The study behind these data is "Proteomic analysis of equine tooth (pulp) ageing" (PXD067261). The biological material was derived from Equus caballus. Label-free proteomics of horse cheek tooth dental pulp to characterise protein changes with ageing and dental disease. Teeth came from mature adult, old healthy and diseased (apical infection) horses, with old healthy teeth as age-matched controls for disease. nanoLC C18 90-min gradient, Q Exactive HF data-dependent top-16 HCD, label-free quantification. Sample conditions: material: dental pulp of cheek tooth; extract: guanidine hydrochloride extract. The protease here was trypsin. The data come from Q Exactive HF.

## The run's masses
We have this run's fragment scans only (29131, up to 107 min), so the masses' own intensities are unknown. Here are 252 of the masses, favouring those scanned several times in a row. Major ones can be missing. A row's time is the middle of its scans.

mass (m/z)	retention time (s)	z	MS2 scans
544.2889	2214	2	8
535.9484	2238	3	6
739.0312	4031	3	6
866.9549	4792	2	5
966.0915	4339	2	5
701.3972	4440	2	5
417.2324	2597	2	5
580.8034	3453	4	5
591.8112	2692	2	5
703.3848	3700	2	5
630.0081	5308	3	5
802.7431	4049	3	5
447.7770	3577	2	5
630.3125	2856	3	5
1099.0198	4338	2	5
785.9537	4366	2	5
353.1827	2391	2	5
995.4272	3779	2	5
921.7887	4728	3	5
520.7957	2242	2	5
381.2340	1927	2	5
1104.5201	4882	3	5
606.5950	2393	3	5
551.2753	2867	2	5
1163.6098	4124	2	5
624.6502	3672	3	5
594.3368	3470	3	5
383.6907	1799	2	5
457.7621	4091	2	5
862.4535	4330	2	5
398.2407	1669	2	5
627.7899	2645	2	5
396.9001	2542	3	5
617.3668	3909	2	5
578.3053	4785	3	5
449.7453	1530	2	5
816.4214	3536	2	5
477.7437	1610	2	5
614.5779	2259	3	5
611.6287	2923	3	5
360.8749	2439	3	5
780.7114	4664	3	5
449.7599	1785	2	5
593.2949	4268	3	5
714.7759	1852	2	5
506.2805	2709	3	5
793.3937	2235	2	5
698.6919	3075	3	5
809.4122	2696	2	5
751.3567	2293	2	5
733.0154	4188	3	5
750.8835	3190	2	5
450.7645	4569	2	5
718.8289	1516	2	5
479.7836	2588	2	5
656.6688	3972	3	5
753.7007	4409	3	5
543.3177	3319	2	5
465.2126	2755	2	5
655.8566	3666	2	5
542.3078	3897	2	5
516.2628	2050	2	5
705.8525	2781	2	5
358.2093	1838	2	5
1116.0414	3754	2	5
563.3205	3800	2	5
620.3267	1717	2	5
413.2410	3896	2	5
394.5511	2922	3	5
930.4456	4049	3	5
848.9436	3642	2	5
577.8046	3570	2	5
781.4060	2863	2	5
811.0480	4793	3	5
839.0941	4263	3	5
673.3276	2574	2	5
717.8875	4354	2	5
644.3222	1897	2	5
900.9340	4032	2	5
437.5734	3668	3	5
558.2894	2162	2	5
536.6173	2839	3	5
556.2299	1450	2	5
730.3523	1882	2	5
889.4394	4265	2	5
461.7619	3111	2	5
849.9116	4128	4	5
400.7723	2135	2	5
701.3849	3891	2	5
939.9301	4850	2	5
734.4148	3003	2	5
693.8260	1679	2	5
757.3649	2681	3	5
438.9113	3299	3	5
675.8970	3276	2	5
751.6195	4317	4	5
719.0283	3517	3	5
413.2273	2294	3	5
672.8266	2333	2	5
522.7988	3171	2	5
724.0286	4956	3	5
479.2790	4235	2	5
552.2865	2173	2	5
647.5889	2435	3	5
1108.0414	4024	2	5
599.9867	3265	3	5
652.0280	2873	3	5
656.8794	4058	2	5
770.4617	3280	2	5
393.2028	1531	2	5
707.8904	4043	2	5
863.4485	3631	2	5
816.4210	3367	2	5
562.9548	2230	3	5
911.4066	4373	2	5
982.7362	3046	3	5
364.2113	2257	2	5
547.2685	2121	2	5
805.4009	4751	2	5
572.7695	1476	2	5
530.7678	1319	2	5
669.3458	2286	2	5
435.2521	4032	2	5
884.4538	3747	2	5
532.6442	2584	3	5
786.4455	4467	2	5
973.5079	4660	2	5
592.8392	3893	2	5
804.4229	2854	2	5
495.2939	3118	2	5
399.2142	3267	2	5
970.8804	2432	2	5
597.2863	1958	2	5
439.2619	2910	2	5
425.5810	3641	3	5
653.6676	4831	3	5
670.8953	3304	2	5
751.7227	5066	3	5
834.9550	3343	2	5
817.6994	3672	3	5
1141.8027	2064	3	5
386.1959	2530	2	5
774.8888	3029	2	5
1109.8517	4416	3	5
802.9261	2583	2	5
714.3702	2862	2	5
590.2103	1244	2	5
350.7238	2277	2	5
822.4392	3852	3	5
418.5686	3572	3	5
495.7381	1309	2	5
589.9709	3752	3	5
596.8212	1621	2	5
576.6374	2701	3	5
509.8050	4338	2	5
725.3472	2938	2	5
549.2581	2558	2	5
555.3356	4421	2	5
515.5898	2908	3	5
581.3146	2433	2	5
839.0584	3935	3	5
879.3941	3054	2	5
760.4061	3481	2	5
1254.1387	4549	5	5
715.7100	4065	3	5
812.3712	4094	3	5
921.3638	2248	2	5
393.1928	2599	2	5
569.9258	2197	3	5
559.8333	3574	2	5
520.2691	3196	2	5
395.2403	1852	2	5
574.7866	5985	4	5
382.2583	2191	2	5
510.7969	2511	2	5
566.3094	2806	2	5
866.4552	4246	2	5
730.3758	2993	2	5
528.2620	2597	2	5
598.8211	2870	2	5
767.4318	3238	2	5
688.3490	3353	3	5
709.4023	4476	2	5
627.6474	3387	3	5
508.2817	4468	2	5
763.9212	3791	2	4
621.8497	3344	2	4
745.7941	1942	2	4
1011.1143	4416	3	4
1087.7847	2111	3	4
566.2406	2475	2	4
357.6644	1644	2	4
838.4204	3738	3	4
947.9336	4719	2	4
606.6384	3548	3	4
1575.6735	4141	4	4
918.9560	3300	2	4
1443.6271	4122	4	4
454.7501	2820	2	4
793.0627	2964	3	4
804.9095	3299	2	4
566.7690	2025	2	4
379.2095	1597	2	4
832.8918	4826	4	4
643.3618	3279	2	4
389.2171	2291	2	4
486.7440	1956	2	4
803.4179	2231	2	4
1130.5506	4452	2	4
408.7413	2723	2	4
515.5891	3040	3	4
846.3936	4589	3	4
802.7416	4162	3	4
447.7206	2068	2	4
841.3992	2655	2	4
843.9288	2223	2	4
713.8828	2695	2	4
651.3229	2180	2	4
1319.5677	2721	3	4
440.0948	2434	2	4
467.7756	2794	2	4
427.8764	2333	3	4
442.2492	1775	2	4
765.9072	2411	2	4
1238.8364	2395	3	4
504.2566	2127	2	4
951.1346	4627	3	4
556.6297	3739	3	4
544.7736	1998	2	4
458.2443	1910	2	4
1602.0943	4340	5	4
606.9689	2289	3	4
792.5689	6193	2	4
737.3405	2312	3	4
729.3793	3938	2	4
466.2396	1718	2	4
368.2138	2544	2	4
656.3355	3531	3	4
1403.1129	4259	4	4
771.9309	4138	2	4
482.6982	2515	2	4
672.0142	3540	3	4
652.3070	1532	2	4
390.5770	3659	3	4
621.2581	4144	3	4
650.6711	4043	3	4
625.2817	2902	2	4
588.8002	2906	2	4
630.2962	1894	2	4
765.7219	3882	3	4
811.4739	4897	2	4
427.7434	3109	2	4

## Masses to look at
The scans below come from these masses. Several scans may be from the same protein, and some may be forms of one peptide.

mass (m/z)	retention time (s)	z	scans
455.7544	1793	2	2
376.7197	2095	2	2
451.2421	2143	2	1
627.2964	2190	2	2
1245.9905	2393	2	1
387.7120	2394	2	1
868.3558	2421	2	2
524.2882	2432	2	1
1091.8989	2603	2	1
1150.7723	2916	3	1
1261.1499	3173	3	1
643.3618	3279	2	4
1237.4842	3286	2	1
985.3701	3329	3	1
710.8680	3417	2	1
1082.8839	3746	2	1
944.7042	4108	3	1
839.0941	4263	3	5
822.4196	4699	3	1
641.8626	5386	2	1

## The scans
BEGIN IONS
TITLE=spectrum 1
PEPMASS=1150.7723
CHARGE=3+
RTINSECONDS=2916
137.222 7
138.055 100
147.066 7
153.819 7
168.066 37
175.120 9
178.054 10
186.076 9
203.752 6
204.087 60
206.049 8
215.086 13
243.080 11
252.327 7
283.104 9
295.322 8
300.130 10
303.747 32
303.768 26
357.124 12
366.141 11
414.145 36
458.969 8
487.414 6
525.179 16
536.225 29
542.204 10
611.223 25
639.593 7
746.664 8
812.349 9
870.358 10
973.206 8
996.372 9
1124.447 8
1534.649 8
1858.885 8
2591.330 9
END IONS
Call: C[+39.9949]VNGQC[+57.0215]VC[+57.0215]DEGYTGEDC[+57.0215]AQLRC[+57.0215]PSDC[+57.0215]NSR
Reliability: possible, 40%
Other contenders: something unlisted (possible, 60%)
Source protein: Tenascin (TNC, A0A3Q2HD92), if the peptide is right
What each peak is:
| m/z | ion |
|---|---|
| 175.120 | y1 |
| 215.086 | a2 |
| 243.080 | b2 |
| 300.130 | internal NGQ |
| 357.124 | b3 |
| 414.145 | b4 |
| 525.179 | b5-NH3 |
| 536.225 | y4 |
| 542.204 | b5 |
| 812.349 | y13^2 |

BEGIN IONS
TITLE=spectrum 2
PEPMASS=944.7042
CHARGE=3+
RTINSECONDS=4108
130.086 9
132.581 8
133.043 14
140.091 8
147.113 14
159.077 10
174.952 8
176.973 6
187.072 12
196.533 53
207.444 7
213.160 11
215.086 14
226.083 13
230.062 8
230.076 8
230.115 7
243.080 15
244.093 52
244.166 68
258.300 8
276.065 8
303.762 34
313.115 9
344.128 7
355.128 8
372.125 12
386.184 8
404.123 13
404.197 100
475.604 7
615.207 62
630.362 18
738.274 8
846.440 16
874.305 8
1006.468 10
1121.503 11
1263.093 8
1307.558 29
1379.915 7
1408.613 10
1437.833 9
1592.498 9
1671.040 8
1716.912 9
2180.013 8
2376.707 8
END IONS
Call: C[+39.9949]VENEC[+57.0215]VC[+57.0215]DAGFTGEDC[+57.0215]SELIC[+57.0215]PK
Reliability: likely, 75%
Other contenders: something unlisted (unlikely, 25%)
Source protein: Tenascin (TNC, A0A3Q2HD92), if the peptide is right
What each peak is:
| m/z | ion |
|---|---|
| 130.086 | y1-NH3 |
| 133.043 | imm. C(cam) |
| 147.113 | y1 |
| 159.077 | internal TG |
| 187.072 | internal DA |
| 215.086 | a2 |
| 226.083 | internal EN-H2O |
| 243.080 | b2 |
| 244.093 | internal EN |
| 244.166 | y2 |
| 276.065 | internal C[+57.0215]D |
| 344.128 | a3 |
| 372.125 | b3 |
| 386.184 | y3-H2O |
| 404.123 | internal NEC[+57.0215] |
| 404.197 | y3 |
| 615.207 | b5 |
| 630.362 | y5 |
| 846.440 | y7 |
| 874.305 | b7 |
| 1006.468 | y8 |
| 1121.503 | y9 |
| 1307.558 | y11 |
| 1408.613 | y12 |

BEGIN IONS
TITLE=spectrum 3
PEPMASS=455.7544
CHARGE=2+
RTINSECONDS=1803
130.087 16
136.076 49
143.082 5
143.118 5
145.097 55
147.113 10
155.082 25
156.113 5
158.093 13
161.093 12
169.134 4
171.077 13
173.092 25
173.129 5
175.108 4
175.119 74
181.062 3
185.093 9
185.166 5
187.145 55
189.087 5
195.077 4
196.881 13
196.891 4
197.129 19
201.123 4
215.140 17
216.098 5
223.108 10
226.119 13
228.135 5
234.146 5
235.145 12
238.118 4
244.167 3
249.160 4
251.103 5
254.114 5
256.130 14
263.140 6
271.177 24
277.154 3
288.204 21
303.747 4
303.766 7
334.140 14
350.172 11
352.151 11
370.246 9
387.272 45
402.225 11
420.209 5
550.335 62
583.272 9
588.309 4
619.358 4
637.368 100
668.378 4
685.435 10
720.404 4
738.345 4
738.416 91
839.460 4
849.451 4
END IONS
Call: ATTSYVLR
Reliability: confident, 99%
Other contenders: none
Source protein: Tenascin (TNC, A0A3Q2HD92)
What each peak is:
| m/z | ion |
|---|---|
| 136.076 | imm. Y |
| 145.097 | a2 |
| 155.082 | b2-H2O |
| 158.093 | y1-NH3 |
| 161.093 | internal TS-CO |
| 171.077 | internal TS-H2O |
| 173.092 | b2 |
| 175.119 | y1 |
| 189.087 | internal TS |
| 223.108 | internal SY-CO |
| 235.145 | internal YV-CO |
| 251.103 | internal SY |
| 256.130 | b3-H2O |
| 263.140 | internal YV |
| 271.177 | y2-NH3 |
| 288.204 | y2 |
| 334.140 | internal TSY-H2O |
| 350.172 | internal SYV |
| 352.151 | internal TSY |
| 370.246 | y3-NH3 |
| 387.272 | y3 |
| 550.335 | y4 |
| 619.358 | y5-H2O |
| 637.368 | y5 |
| 720.404 | y6-H2O |
| 738.416 | y6 |
| 839.460 | y7 |

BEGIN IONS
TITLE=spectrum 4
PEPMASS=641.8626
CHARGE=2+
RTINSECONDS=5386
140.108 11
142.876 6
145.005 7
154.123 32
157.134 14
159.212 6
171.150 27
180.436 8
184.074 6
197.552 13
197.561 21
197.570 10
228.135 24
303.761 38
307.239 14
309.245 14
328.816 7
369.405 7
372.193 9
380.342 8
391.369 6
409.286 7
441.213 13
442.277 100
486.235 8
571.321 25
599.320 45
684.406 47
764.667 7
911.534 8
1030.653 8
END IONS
Call: [-17.0265]-QFLNLLEPLGR
Reliability: confident, 99%
Other contenders: none
Source protein: Spectrin beta chain (SPTB, A0A3Q2HTV6)
What each peak is:
| m/z | ion |
|---|---|
| 228.135 | internal LN |
| 372.193 | b3 |
| 442.277 | y4 |
| 486.235 | b4 |
| 571.321 | y5 |
| 599.320 | b5 |
| 684.406 | y6 |
| 911.534 | y8 |

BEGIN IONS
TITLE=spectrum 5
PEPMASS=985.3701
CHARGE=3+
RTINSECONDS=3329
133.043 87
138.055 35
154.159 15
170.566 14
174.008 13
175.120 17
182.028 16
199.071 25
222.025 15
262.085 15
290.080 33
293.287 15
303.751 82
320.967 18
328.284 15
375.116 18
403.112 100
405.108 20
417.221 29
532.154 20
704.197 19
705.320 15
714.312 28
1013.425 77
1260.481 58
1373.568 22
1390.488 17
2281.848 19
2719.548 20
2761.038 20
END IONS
Call: C[+39.9949]VC[+57.0215]EDGFTGPDC[+57.0215]AELSC[+57.0215]PSDC[+57.0215]HGQGR
Reliability: possible, 40%
Other contenders: something unlisted (possible, 60%)
Source protein: Tenascin (TNC, A0A3Q2HD92), if the peptide is right
What each peak is:
| m/z | ion |
|---|---|
| 133.043 | imm. C(cam) |
| 175.120 | y1 |
| 262.085 | internal C[+57.0215]E-CO |
| 290.080 | internal C[+57.0215]E |
| 375.116 | a3 |
| 403.112 | b3 |
| 405.108 | internal C[+57.0215]ED |
| 417.221 | y4 |
| 532.154 | b4 |
| 704.197 | b6 |
| 714.312 | y6 |
| 1013.425 | y9 |
| 1260.481 | y11 |
| 1373.568 | y12 |
| 1390.488 | b25^2 |

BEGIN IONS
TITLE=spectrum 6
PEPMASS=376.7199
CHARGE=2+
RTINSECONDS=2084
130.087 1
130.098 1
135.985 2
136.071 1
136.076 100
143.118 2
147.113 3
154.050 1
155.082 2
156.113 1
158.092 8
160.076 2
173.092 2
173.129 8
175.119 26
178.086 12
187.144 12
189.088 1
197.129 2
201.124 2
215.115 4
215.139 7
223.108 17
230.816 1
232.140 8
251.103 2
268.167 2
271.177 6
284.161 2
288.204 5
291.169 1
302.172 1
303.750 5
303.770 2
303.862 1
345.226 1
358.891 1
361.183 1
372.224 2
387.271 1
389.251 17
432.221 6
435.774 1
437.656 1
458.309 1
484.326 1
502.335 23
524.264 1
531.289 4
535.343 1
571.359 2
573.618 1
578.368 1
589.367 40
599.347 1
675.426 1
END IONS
Call: YSGKVAK
Reliability: possible, 60%
Other contenders: something unlisted (possible, 40%)
Source protein: FERM domain-containing protein 3 (FRMD3, F6TL81), if the peptide is right
What each peak is:
| m/z | ion |
|---|---|
| 130.087 | y1-NH3 |
| 136.076 | imm. Y |
| 147.113 | y1 |
| 201.124 | y2-NH3 |
| 223.108 | a2 |
| 251.103 | b2 |
| 372.224 | internal SGKV |
| 502.335 | y5 |
| 571.359 | y6-H2O |
| 589.367 | y6 |

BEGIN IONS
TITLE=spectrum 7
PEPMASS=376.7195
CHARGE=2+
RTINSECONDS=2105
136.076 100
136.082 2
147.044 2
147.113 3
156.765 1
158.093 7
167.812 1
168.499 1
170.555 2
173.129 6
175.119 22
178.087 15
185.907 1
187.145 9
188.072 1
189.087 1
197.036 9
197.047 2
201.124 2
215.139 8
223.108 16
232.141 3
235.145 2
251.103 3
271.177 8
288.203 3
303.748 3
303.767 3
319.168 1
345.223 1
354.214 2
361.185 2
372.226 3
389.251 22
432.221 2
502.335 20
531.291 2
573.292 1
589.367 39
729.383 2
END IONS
Call: YSGKVAK
Reliability: likely, 70%
Other contenders: something unlisted (unlikely, 30%)
Source protein: FERM domain-containing protein 3 (FRMD3, F6TL81), if the peptide is right
What each peak is:
| m/z | ion |
|---|---|
| 136.076 | imm. Y |
| 147.113 | y1 |
| 201.124 | y2-NH3 |
| 223.108 | a2 |
| 251.103 | b2 |
| 372.226 | internal SGKV |
| 502.335 | y5 |
| 589.367 | y6 |

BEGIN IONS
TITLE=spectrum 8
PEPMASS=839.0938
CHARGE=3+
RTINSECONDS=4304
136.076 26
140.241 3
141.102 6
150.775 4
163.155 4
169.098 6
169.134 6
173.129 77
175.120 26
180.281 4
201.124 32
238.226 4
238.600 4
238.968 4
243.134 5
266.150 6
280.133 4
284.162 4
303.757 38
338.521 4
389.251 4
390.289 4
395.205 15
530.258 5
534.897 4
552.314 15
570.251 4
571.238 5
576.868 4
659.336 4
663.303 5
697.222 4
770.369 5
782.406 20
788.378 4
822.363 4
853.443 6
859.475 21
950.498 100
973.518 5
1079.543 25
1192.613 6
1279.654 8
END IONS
Call: TVSGNTVEYALTSLEPATEYTLR
Reliability: confident, 99%
Other contenders: none
Source protein: Tenascin (TNC, A0A3Q2HD92)
What each peak is:
| m/z | ion |
|---|---|
| 136.076 | imm. Y |
| 141.102 | internal PA-CO |
| 169.098 | internal PA |
| 173.129 | a2 |
| 175.120 | y1 |
| 201.124 | b2 |
| 243.134 | internal LE |
| 389.251 | y3 |
| 552.314 | y4 |
| 659.336 | b7 |
| 663.303 | internal PATEYT |
| 770.369 | b8-H2O |
| 782.406 | y6 |
| 788.378 | b8 |
| 853.443 | y7 |
| 950.498 | y8 |
| 1079.543 | y9 |
| 1192.613 | y10 |
| 1279.654 | y11 |

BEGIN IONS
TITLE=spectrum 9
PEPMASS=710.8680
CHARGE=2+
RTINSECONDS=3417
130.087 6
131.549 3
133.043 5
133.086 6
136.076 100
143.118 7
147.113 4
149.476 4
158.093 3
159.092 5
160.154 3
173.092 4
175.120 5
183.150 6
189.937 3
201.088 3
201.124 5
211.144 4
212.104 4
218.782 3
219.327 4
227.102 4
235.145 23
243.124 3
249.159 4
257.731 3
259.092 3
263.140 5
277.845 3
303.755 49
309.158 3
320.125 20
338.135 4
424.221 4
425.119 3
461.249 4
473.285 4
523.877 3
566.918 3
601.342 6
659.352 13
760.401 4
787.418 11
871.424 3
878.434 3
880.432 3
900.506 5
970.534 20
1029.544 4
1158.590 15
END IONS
Call: YVEELWQGLQR
Reliability: confident, 99%
Other contenders: none
Source protein: Spectrin beta chain (SPTB, A0A3Q2HTV6)
What each peak is:
| m/z | ion |
|---|---|
| 136.076 | imm. Y |
| 158.093 | y1-NH3 |
| 159.092 | imm. W |
| 175.120 | y1 |
| 235.145 | a2 |
| 259.092 | internal EE |
| 263.140 | b2 |
| 473.285 | y4 |
| 601.342 | y5 |
| 787.418 | y6 |
| 900.506 | y7 |
| 1029.544 | y8 |
| 1158.590 | y9 |

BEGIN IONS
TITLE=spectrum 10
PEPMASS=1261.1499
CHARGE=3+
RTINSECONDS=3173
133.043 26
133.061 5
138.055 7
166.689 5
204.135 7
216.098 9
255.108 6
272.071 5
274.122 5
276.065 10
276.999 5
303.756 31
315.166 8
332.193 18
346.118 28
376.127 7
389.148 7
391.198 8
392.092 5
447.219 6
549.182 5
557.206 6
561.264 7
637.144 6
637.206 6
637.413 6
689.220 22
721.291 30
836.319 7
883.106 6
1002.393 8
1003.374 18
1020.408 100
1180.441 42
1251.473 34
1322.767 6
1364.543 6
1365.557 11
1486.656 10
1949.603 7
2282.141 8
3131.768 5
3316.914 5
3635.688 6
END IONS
Call: GQC[+57.0215]LDGQC[+57.0215]LC[+57.0215]DEGFTGEDC[+57.0215]SQLAC[+57.0215]PSDC[+57.0215]NDQGK
Reliability: probable, 90%
Other contenders: none
Source protein: Tenascin (TNC, A0A3Q2HD92)
What each peak is:
| m/z | ion |
|---|---|
| 133.043 | imm. C(cam) |
| 204.135 | y2 |
| 216.098 | internal SQ |
| 274.122 | internal C[+57.0215]L |
| 276.065 | internal C[+57.0215]D |
| 315.166 | y3-NH3 |
| 332.193 | y3 |
| 346.118 | b3 |
| 376.127 | internal C[+57.0215]SQ |
| 389.148 | internal C[+57.0215]LD |
| 447.219 | y4 |
| 549.182 | internal C[+57.0215]LC[+57.0215]D |
| 557.206 | b5-NH3 |
| 561.264 | y5 |
| 689.220 | internal PSDC[+57.0215]ND |
| 721.291 | y6 |
| 836.319 | y7 |
| 1002.393 | y9-H2O |
| 1003.374 | y9-NH3 |
| 1020.408 | y9 |
| 1180.441 | y10 |
| 1251.473 | y11 |
| 1364.543 | y12 |

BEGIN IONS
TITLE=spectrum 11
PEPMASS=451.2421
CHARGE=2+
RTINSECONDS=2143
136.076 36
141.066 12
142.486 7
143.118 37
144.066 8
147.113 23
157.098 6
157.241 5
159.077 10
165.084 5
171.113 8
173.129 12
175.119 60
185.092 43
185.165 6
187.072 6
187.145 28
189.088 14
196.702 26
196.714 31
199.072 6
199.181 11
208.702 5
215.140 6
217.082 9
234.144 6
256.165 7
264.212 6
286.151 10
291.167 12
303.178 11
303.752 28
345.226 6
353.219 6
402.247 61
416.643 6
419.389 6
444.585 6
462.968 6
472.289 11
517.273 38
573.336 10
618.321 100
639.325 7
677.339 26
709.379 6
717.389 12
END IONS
Call: [+42.0106]-AAVTDVQR
Reliability: confident, 99%
Other contenders: none
Source protein: Dynactin subunit 3 (DCTN3, F6ZVN7)
What each peak is:
| m/z | ion |
|---|---|
| 143.118 | internal AV-CO |
| 157.098 | a2 |
| 171.113 | internal AV |
| 175.119 | y1 |
| 185.092 | b2 |
| 189.088 | internal TD-CO |
| 199.072 | internal TD-H2O |
| 217.082 | internal TD |
| 256.165 | a3 |
| 286.151 | y2-NH3 |
| 303.178 | y2 |
| 402.247 | y3 |
| 517.273 | y4 |
| 618.321 | y5 |
| 717.389 | y6 |

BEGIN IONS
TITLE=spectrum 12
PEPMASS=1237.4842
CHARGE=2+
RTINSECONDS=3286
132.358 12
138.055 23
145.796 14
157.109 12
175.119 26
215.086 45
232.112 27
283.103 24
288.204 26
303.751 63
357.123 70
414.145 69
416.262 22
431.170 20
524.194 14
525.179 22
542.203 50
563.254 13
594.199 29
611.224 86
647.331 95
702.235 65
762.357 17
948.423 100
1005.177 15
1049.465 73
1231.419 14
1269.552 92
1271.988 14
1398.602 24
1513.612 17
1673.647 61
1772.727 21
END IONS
Call: C[+57.0215]VN[-17.0265]GQC[+57.0215]VC[+57.0215]DEGYTGEDC[+57.0215]AQLR
Reliability: possible, 45%
Other contenders: C[+57.0215]VNGQ[-17.0265]C[+57.0215]VC[+57.0215]DEGYTGEDC[+57.0215]AQLR (unlikely, 30%); something unlisted (unlikely, 25%)
Too few site-determining ions to place the modification firmly.
Source protein: Tenascin (TNC, A0A3Q2HD92), if the peptide is right
What each peak is, taking the likeliest candidate:
| m/z | ion |
|---|---|
| 157.109 | y1-H2O |
| 175.119 | y1 |
| 232.112 | a2 |
| 283.103 | internal N[-17.0265]GQ |
| 288.204 | y2 |
| 357.123 | b3 |
| 414.145 | b4 |
| 416.262 | y3 |
| 524.194 | b5-H2O |
| 525.179 | b5-NH3 |
| 542.203 | b5 |
| 647.331 | y5 |
| 702.235 | b6 |
| 762.357 | y6 |
| 948.423 | y8 |
| 1049.465 | y9 |
| 1269.552 | y11 |
| 1398.602 | y12 |
| 1513.612 | y13 |
| 1673.647 | y14 |
| 1772.727 | y15 |

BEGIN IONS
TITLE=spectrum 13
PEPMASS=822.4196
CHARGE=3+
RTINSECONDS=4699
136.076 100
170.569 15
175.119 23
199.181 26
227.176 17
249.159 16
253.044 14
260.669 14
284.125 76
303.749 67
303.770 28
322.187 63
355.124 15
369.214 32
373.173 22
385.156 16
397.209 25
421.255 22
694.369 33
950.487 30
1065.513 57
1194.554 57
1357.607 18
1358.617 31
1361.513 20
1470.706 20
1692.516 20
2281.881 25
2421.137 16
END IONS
Call: ILDGSLPADILYEDQQC[+57.0215]LVFR
Reliability: confident, 99%
Other contenders: none
Source protein: Histidine triad nucleotide binding protein 2 (HINT2, A0A9L0R5T6)
What each peak is:
| m/z | ion |
|---|---|
| 136.076 | imm. Y |
| 175.119 | y1 |
| 199.181 | a2 |
| 227.176 | b2 |
| 284.125 | internal PAD |
| 322.187 | y2 |
| 369.214 | internal SLPA |
| 373.173 | internal LDGS |
| 397.209 | internal LPAD |
| 421.255 | y3 |
| 694.369 | y5 |
| 950.487 | y7 |
| 1065.513 | y8 |
| 1194.554 | y9 |
| 1357.607 | y10 |
| 1470.706 | y11 |

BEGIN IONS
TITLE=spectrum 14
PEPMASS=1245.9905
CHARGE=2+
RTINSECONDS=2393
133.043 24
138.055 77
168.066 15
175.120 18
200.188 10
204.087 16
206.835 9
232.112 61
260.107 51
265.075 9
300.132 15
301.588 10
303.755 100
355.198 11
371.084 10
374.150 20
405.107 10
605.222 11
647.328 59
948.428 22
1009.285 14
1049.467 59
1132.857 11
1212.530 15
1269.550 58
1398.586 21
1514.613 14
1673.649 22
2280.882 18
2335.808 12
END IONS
Call: C[+57.0215]VNGQC[+57.0215]VC[+57.0215]DEGYTGEDC[+57.0215]AQLR
Reliability: confident, 99%
Other contenders: none
Source protein: Tenascin (TNC, A0A3Q2HD92)
What each peak is:
| m/z | ion |
|---|---|
| 133.043 | a1 |
| 175.120 | y1 |
| 232.112 | a2 |
| 260.107 | b2 |
| 300.132 | internal NGQ |
| 374.150 | b3 |
| 405.107 | internal C[+57.0215]DE |
| 647.328 | y5 |
| 948.428 | y8 |
| 1049.467 | y9 |
| 1212.530 | y10 |
| 1269.550 | y11 |
| 1398.586 | y12 |
| 1673.649 | y14 |

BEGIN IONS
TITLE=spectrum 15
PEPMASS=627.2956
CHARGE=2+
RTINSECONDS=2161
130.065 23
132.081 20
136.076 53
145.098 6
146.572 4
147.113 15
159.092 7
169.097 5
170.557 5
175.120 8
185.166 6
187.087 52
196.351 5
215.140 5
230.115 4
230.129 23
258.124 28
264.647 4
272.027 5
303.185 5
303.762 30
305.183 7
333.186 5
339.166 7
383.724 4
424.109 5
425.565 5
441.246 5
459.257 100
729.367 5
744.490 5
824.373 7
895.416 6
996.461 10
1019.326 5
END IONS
Call: AWTASYDPGSAK
Reliability: confident, 99%
Other contenders: none
Source protein: Carbonic anhydrase 3 (CA3, P07450)
What each peak is:
| m/z | ion |
|---|---|
| 136.076 | imm. Y |
| 147.113 | y1 |
| 159.092 | imm. W |
| 230.129 | a2 |
| 258.124 | b2 |
| 305.183 | y3 |
| 441.246 | y5-H2O |
| 459.257 | y5 |
| 824.373 | y8 |
| 895.416 | y9 |
| 996.461 | y10 |

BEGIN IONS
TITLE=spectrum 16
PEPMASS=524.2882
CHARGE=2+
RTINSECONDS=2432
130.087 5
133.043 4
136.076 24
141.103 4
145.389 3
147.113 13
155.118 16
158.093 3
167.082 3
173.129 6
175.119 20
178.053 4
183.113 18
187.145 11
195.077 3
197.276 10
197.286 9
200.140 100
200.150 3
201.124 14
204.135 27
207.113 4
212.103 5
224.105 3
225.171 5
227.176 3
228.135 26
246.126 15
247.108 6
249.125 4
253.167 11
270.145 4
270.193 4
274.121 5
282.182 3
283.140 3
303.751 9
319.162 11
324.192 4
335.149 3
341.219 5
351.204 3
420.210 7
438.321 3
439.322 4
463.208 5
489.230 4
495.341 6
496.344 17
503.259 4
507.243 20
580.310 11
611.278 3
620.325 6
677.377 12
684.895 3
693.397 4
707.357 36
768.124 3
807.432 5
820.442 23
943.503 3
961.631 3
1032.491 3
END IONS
Call: NLISISTDGK
Reliability: confident, 99%
Other contenders: none
Source protein: Cytoplasmic dynein 1 intermediate chain 2 (DYNC1I2, F6WDD0)
What each peak is:
| m/z | ion |
|---|---|
| 130.087 | y1-NH3 |
| 147.113 | y1 |
| 173.129 | internal IS-CO |
| 183.113 | internal IS-H2O |
| 200.140 | a2 |
| 201.124 | internal IS |
| 204.135 | y2 |
| 227.176 | internal LI |
| 228.135 | b2 |
| 319.162 | y3 |
| 324.192 | b3-NH3 |
| 341.219 | b3 |
| 420.210 | y4 |
| 489.230 | y5-H2O |
| 507.243 | y5 |
| 620.325 | y6 |
| 707.357 | y7 |
| 820.442 | y8 |

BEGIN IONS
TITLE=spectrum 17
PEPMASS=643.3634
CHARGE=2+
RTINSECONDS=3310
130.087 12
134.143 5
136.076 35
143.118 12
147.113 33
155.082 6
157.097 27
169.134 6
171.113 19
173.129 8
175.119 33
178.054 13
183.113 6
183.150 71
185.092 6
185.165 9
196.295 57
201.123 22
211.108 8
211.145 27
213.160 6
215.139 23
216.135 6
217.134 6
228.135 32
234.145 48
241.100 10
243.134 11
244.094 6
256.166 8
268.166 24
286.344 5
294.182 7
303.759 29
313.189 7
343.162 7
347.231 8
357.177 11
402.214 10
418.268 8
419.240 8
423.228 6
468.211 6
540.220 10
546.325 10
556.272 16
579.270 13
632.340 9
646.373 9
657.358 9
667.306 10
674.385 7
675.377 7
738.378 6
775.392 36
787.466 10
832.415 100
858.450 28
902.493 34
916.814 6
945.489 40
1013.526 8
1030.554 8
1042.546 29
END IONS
Call: GVVQDLQQAISK
Reliability: confident, 99%
Other contenders: none
Source protein: Elongation factor 1-delta (EEF1D, A0A9L0TU59)
What each peak is:
| m/z | ion |
|---|---|
| 130.087 | y1-NH3 |
| 147.113 | y1 |
| 157.097 | b2 |
| 216.135 | y2-H2O |
| 234.145 | y2 |
| 256.166 | b3 |
| 313.189 | internal QAI |
| 343.162 | internal VQD |
| 347.231 | y3 |
| 357.177 | internal QDL |
| 418.268 | y4 |
| 546.325 | y5 |
| 657.358 | y6-NH3 |
| 674.385 | y6 |
| 787.466 | y7 |
| 902.493 | y8 |
| 1013.526 | y9-NH3 |
| 1030.554 | y9 |

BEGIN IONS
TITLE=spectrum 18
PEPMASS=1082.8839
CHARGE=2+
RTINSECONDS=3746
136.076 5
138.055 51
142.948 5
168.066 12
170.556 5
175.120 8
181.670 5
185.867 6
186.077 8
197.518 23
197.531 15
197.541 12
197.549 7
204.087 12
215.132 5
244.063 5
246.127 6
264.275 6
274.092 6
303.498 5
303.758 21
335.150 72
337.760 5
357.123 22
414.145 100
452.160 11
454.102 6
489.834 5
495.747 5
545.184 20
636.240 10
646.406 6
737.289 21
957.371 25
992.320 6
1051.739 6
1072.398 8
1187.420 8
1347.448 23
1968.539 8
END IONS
Call: C[+57.0215]VN[-17.0265]GMC[+57.0215]IC[+57.0215]DDGYTGEDC[+57.0215]R
Reliability: likely, 75%
Other contenders: something unlisted (unlikely, 25%)
Source protein: Tenascin (TNC, A0A3Q2HD92), if the peptide is right
What each peak is:
| m/z | ion |
|---|---|
| 136.076 | imm. Y |
| 175.120 | y1 |
| 335.150 | y2 |
| 357.123 | b3 |
| 414.145 | b4 |
| 545.184 | b5 |
| 636.240 | y5 |
| 737.289 | y6 |
| 957.371 | y8 |
| 1072.398 | y9 |
| 1187.420 | y10 |
| 1347.448 | y11 |

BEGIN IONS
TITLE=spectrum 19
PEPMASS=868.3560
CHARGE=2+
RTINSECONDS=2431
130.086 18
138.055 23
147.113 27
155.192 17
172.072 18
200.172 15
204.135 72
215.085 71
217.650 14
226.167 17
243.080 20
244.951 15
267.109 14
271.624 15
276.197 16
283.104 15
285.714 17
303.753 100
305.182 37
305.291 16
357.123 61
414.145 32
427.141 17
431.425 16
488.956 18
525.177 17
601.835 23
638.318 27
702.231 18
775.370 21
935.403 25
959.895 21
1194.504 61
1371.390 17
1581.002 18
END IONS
Call: C[+39.9949]VNGQC[+57.0215]VC[+57.0215]HEGFTGK
Reliability: likely, 75%
Other contenders: something unlisted (unlikely, 25%)
Source protein: Tenascin (TNC, A0A3Q2HD92), if the peptide is right
What each peak is:
| m/z | ion |
|---|---|
| 130.086 | y1-NH3 |
| 147.113 | y1 |
| 172.072 | internal NG |
| 204.135 | y2 |
| 215.085 | a2 |
| 243.080 | b2 |
| 267.109 | internal HE |
| 305.182 | y3 |
| 357.123 | b3 |
| 414.145 | b4 |
| 427.141 | internal C[+57.0215]HE |
| 525.177 | b5-NH3 |
| 638.318 | y6 |
| 702.231 | b6 |
| 775.370 | y7 |
| 935.403 | y8 |
| 1194.504 | y10 |

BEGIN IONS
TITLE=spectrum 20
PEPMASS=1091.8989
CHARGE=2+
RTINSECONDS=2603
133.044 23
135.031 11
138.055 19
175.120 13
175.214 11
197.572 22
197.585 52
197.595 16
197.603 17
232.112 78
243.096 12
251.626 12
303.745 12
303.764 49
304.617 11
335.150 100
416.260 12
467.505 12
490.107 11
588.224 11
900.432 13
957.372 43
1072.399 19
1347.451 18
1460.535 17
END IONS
Call: C[+57.0215]VNGMC[+57.0215]IC[+57.0215]DDGYTGEDC[+57.0215]R selected as M+1
Reliability: probable, 85%
Other contenders: something unlisted (unlikely, 15%)
Source protein: Tenascin (TNC, A0A3Q2HD92)
What each peak is:
| m/z | ion |
|---|---|
| 133.044 | a1 |
| 175.120 | y1 |
| 232.112 | a2 |
| 335.150 | y2 |
| 957.372 | y8 |
| 1072.399 | y9 |
| 1347.451 | y11 |
| 1460.535 | y12 |

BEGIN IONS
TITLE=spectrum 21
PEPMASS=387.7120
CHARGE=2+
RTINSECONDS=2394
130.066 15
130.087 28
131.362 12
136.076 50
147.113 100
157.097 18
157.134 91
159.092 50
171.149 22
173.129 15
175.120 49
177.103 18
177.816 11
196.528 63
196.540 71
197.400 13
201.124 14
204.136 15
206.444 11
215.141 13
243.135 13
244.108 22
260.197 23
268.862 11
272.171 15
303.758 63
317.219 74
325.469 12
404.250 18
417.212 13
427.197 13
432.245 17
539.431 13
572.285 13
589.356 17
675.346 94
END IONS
Call: VGWDGLK
Reliability: confident, 99%
Other contenders: none
Source protein: Tenascin (TNC, A0A3Q2HD92)
What each peak is:
| m/z | ion |
|---|---|
| 130.087 | y1-NH3 |
| 147.113 | y1 |
| 157.097 | b2 |
| 159.092 | imm. W |
| 260.197 | y2 |
| 317.219 | y3 |
| 432.245 | y4 |
| 675.346 | y6 |

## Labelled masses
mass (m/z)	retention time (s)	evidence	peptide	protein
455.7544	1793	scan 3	ATTSYVLR	TNC
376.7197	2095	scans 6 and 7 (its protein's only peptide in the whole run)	YSGKVAK (uncertain)	FRMD3, if the peptide is right (rests on one peptide)
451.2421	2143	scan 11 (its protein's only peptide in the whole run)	[+42.0106]-AAVTDVQR	DCTN3 (rests on one peptide)
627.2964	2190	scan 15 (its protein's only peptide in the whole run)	AWTASYDPGSAK	CA3 (rests on one peptide)
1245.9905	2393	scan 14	C[+57.0215]VNGQC[+57.0215]VC[+57.0215]DEGYTGEDC[+57.0215]AQLR	TNC
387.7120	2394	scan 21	VGWDGLK	TNC
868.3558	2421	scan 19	C[+39.9949]VNGQC[+57.0215]VC[+57.0215]HEGFTGK (uncertain)	TNC, if the peptide is right
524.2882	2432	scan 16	NLISISTDGK	DYNC1I2
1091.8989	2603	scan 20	C[+57.0215]VNGMC[+57.0215]IC[+57.0215]DDGYTGEDC[+57.0215]R selected as M+1	TNC
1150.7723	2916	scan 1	C[+39.9949]VNGQC[+57.0215]VC[+57.0215]DEGYTGEDC[+57.0215]AQLRC[+57.0215]PSDC[+57.0215]NSR (only a guess)	TNC, if the peptide is right
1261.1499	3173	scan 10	GQC[+57.0215]LDGQC[+57.0215]LC[+57.0215]DEGFTGEDC[+57.0215]SQLAC[+57.0215]PSDC[+57.0215]NDQGK	TNC
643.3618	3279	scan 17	GVVQDLQQAISK	EEF1D
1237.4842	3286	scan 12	C[+57.0215]VN[-17.0265]GQC[+57.0215]VC[+57.0215]DEGYTGEDC[+57.0215]AQLR (only a guess)	TNC, if the peptide is right
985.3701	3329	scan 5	C[+39.9949]VC[+57.0215]EDGFTGPDC[+57.0215]AELSC[+57.0215]PSDC[+57.0215]HGQGR (only a guess)	TNC, if the peptide is right
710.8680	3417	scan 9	YVEELWQGLQR	SPTB
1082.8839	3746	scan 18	C[+57.0215]VN[-17.0265]GMC[+57.0215]IC[+57.0215]DDGYTGEDC[+57.0215]R (uncertain)	TNC, if the peptide is right
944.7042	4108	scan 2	C[+39.9949]VENEC[+57.0215]VC[+57.0215]DAGFTGEDC[+57.0215]SELIC[+57.0215]PK (uncertain)	TNC, if the peptide is right
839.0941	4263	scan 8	TVSGNTVEYALTSLEPATEYTLR	TNC
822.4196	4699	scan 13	ILDGSLPADILYEDQQC[+57.0215]LVFR	HINT2
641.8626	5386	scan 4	[-17.0265]-QFLNLLEPLGR	SPTB

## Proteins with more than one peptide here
- Scans 3, 8, 10, 14, 20 and 21: 6 peptides of Tenascin (TNC, A0A3Q2HD92). These scans cover residues 198-230, 418-438, 480-497, 1034-1041, 1085-1091 and 2027-2049 of its 2384 residues. Scans 1, 2, 5, 12, 18 and 19 may belong here too.
- Scans 4 and 9: 2 peptides of Spectrin beta chain (SPTB, A0A3Q2HTV6). These scans cover residues 1038-1048 and 1459-1469 of its 2342 residues.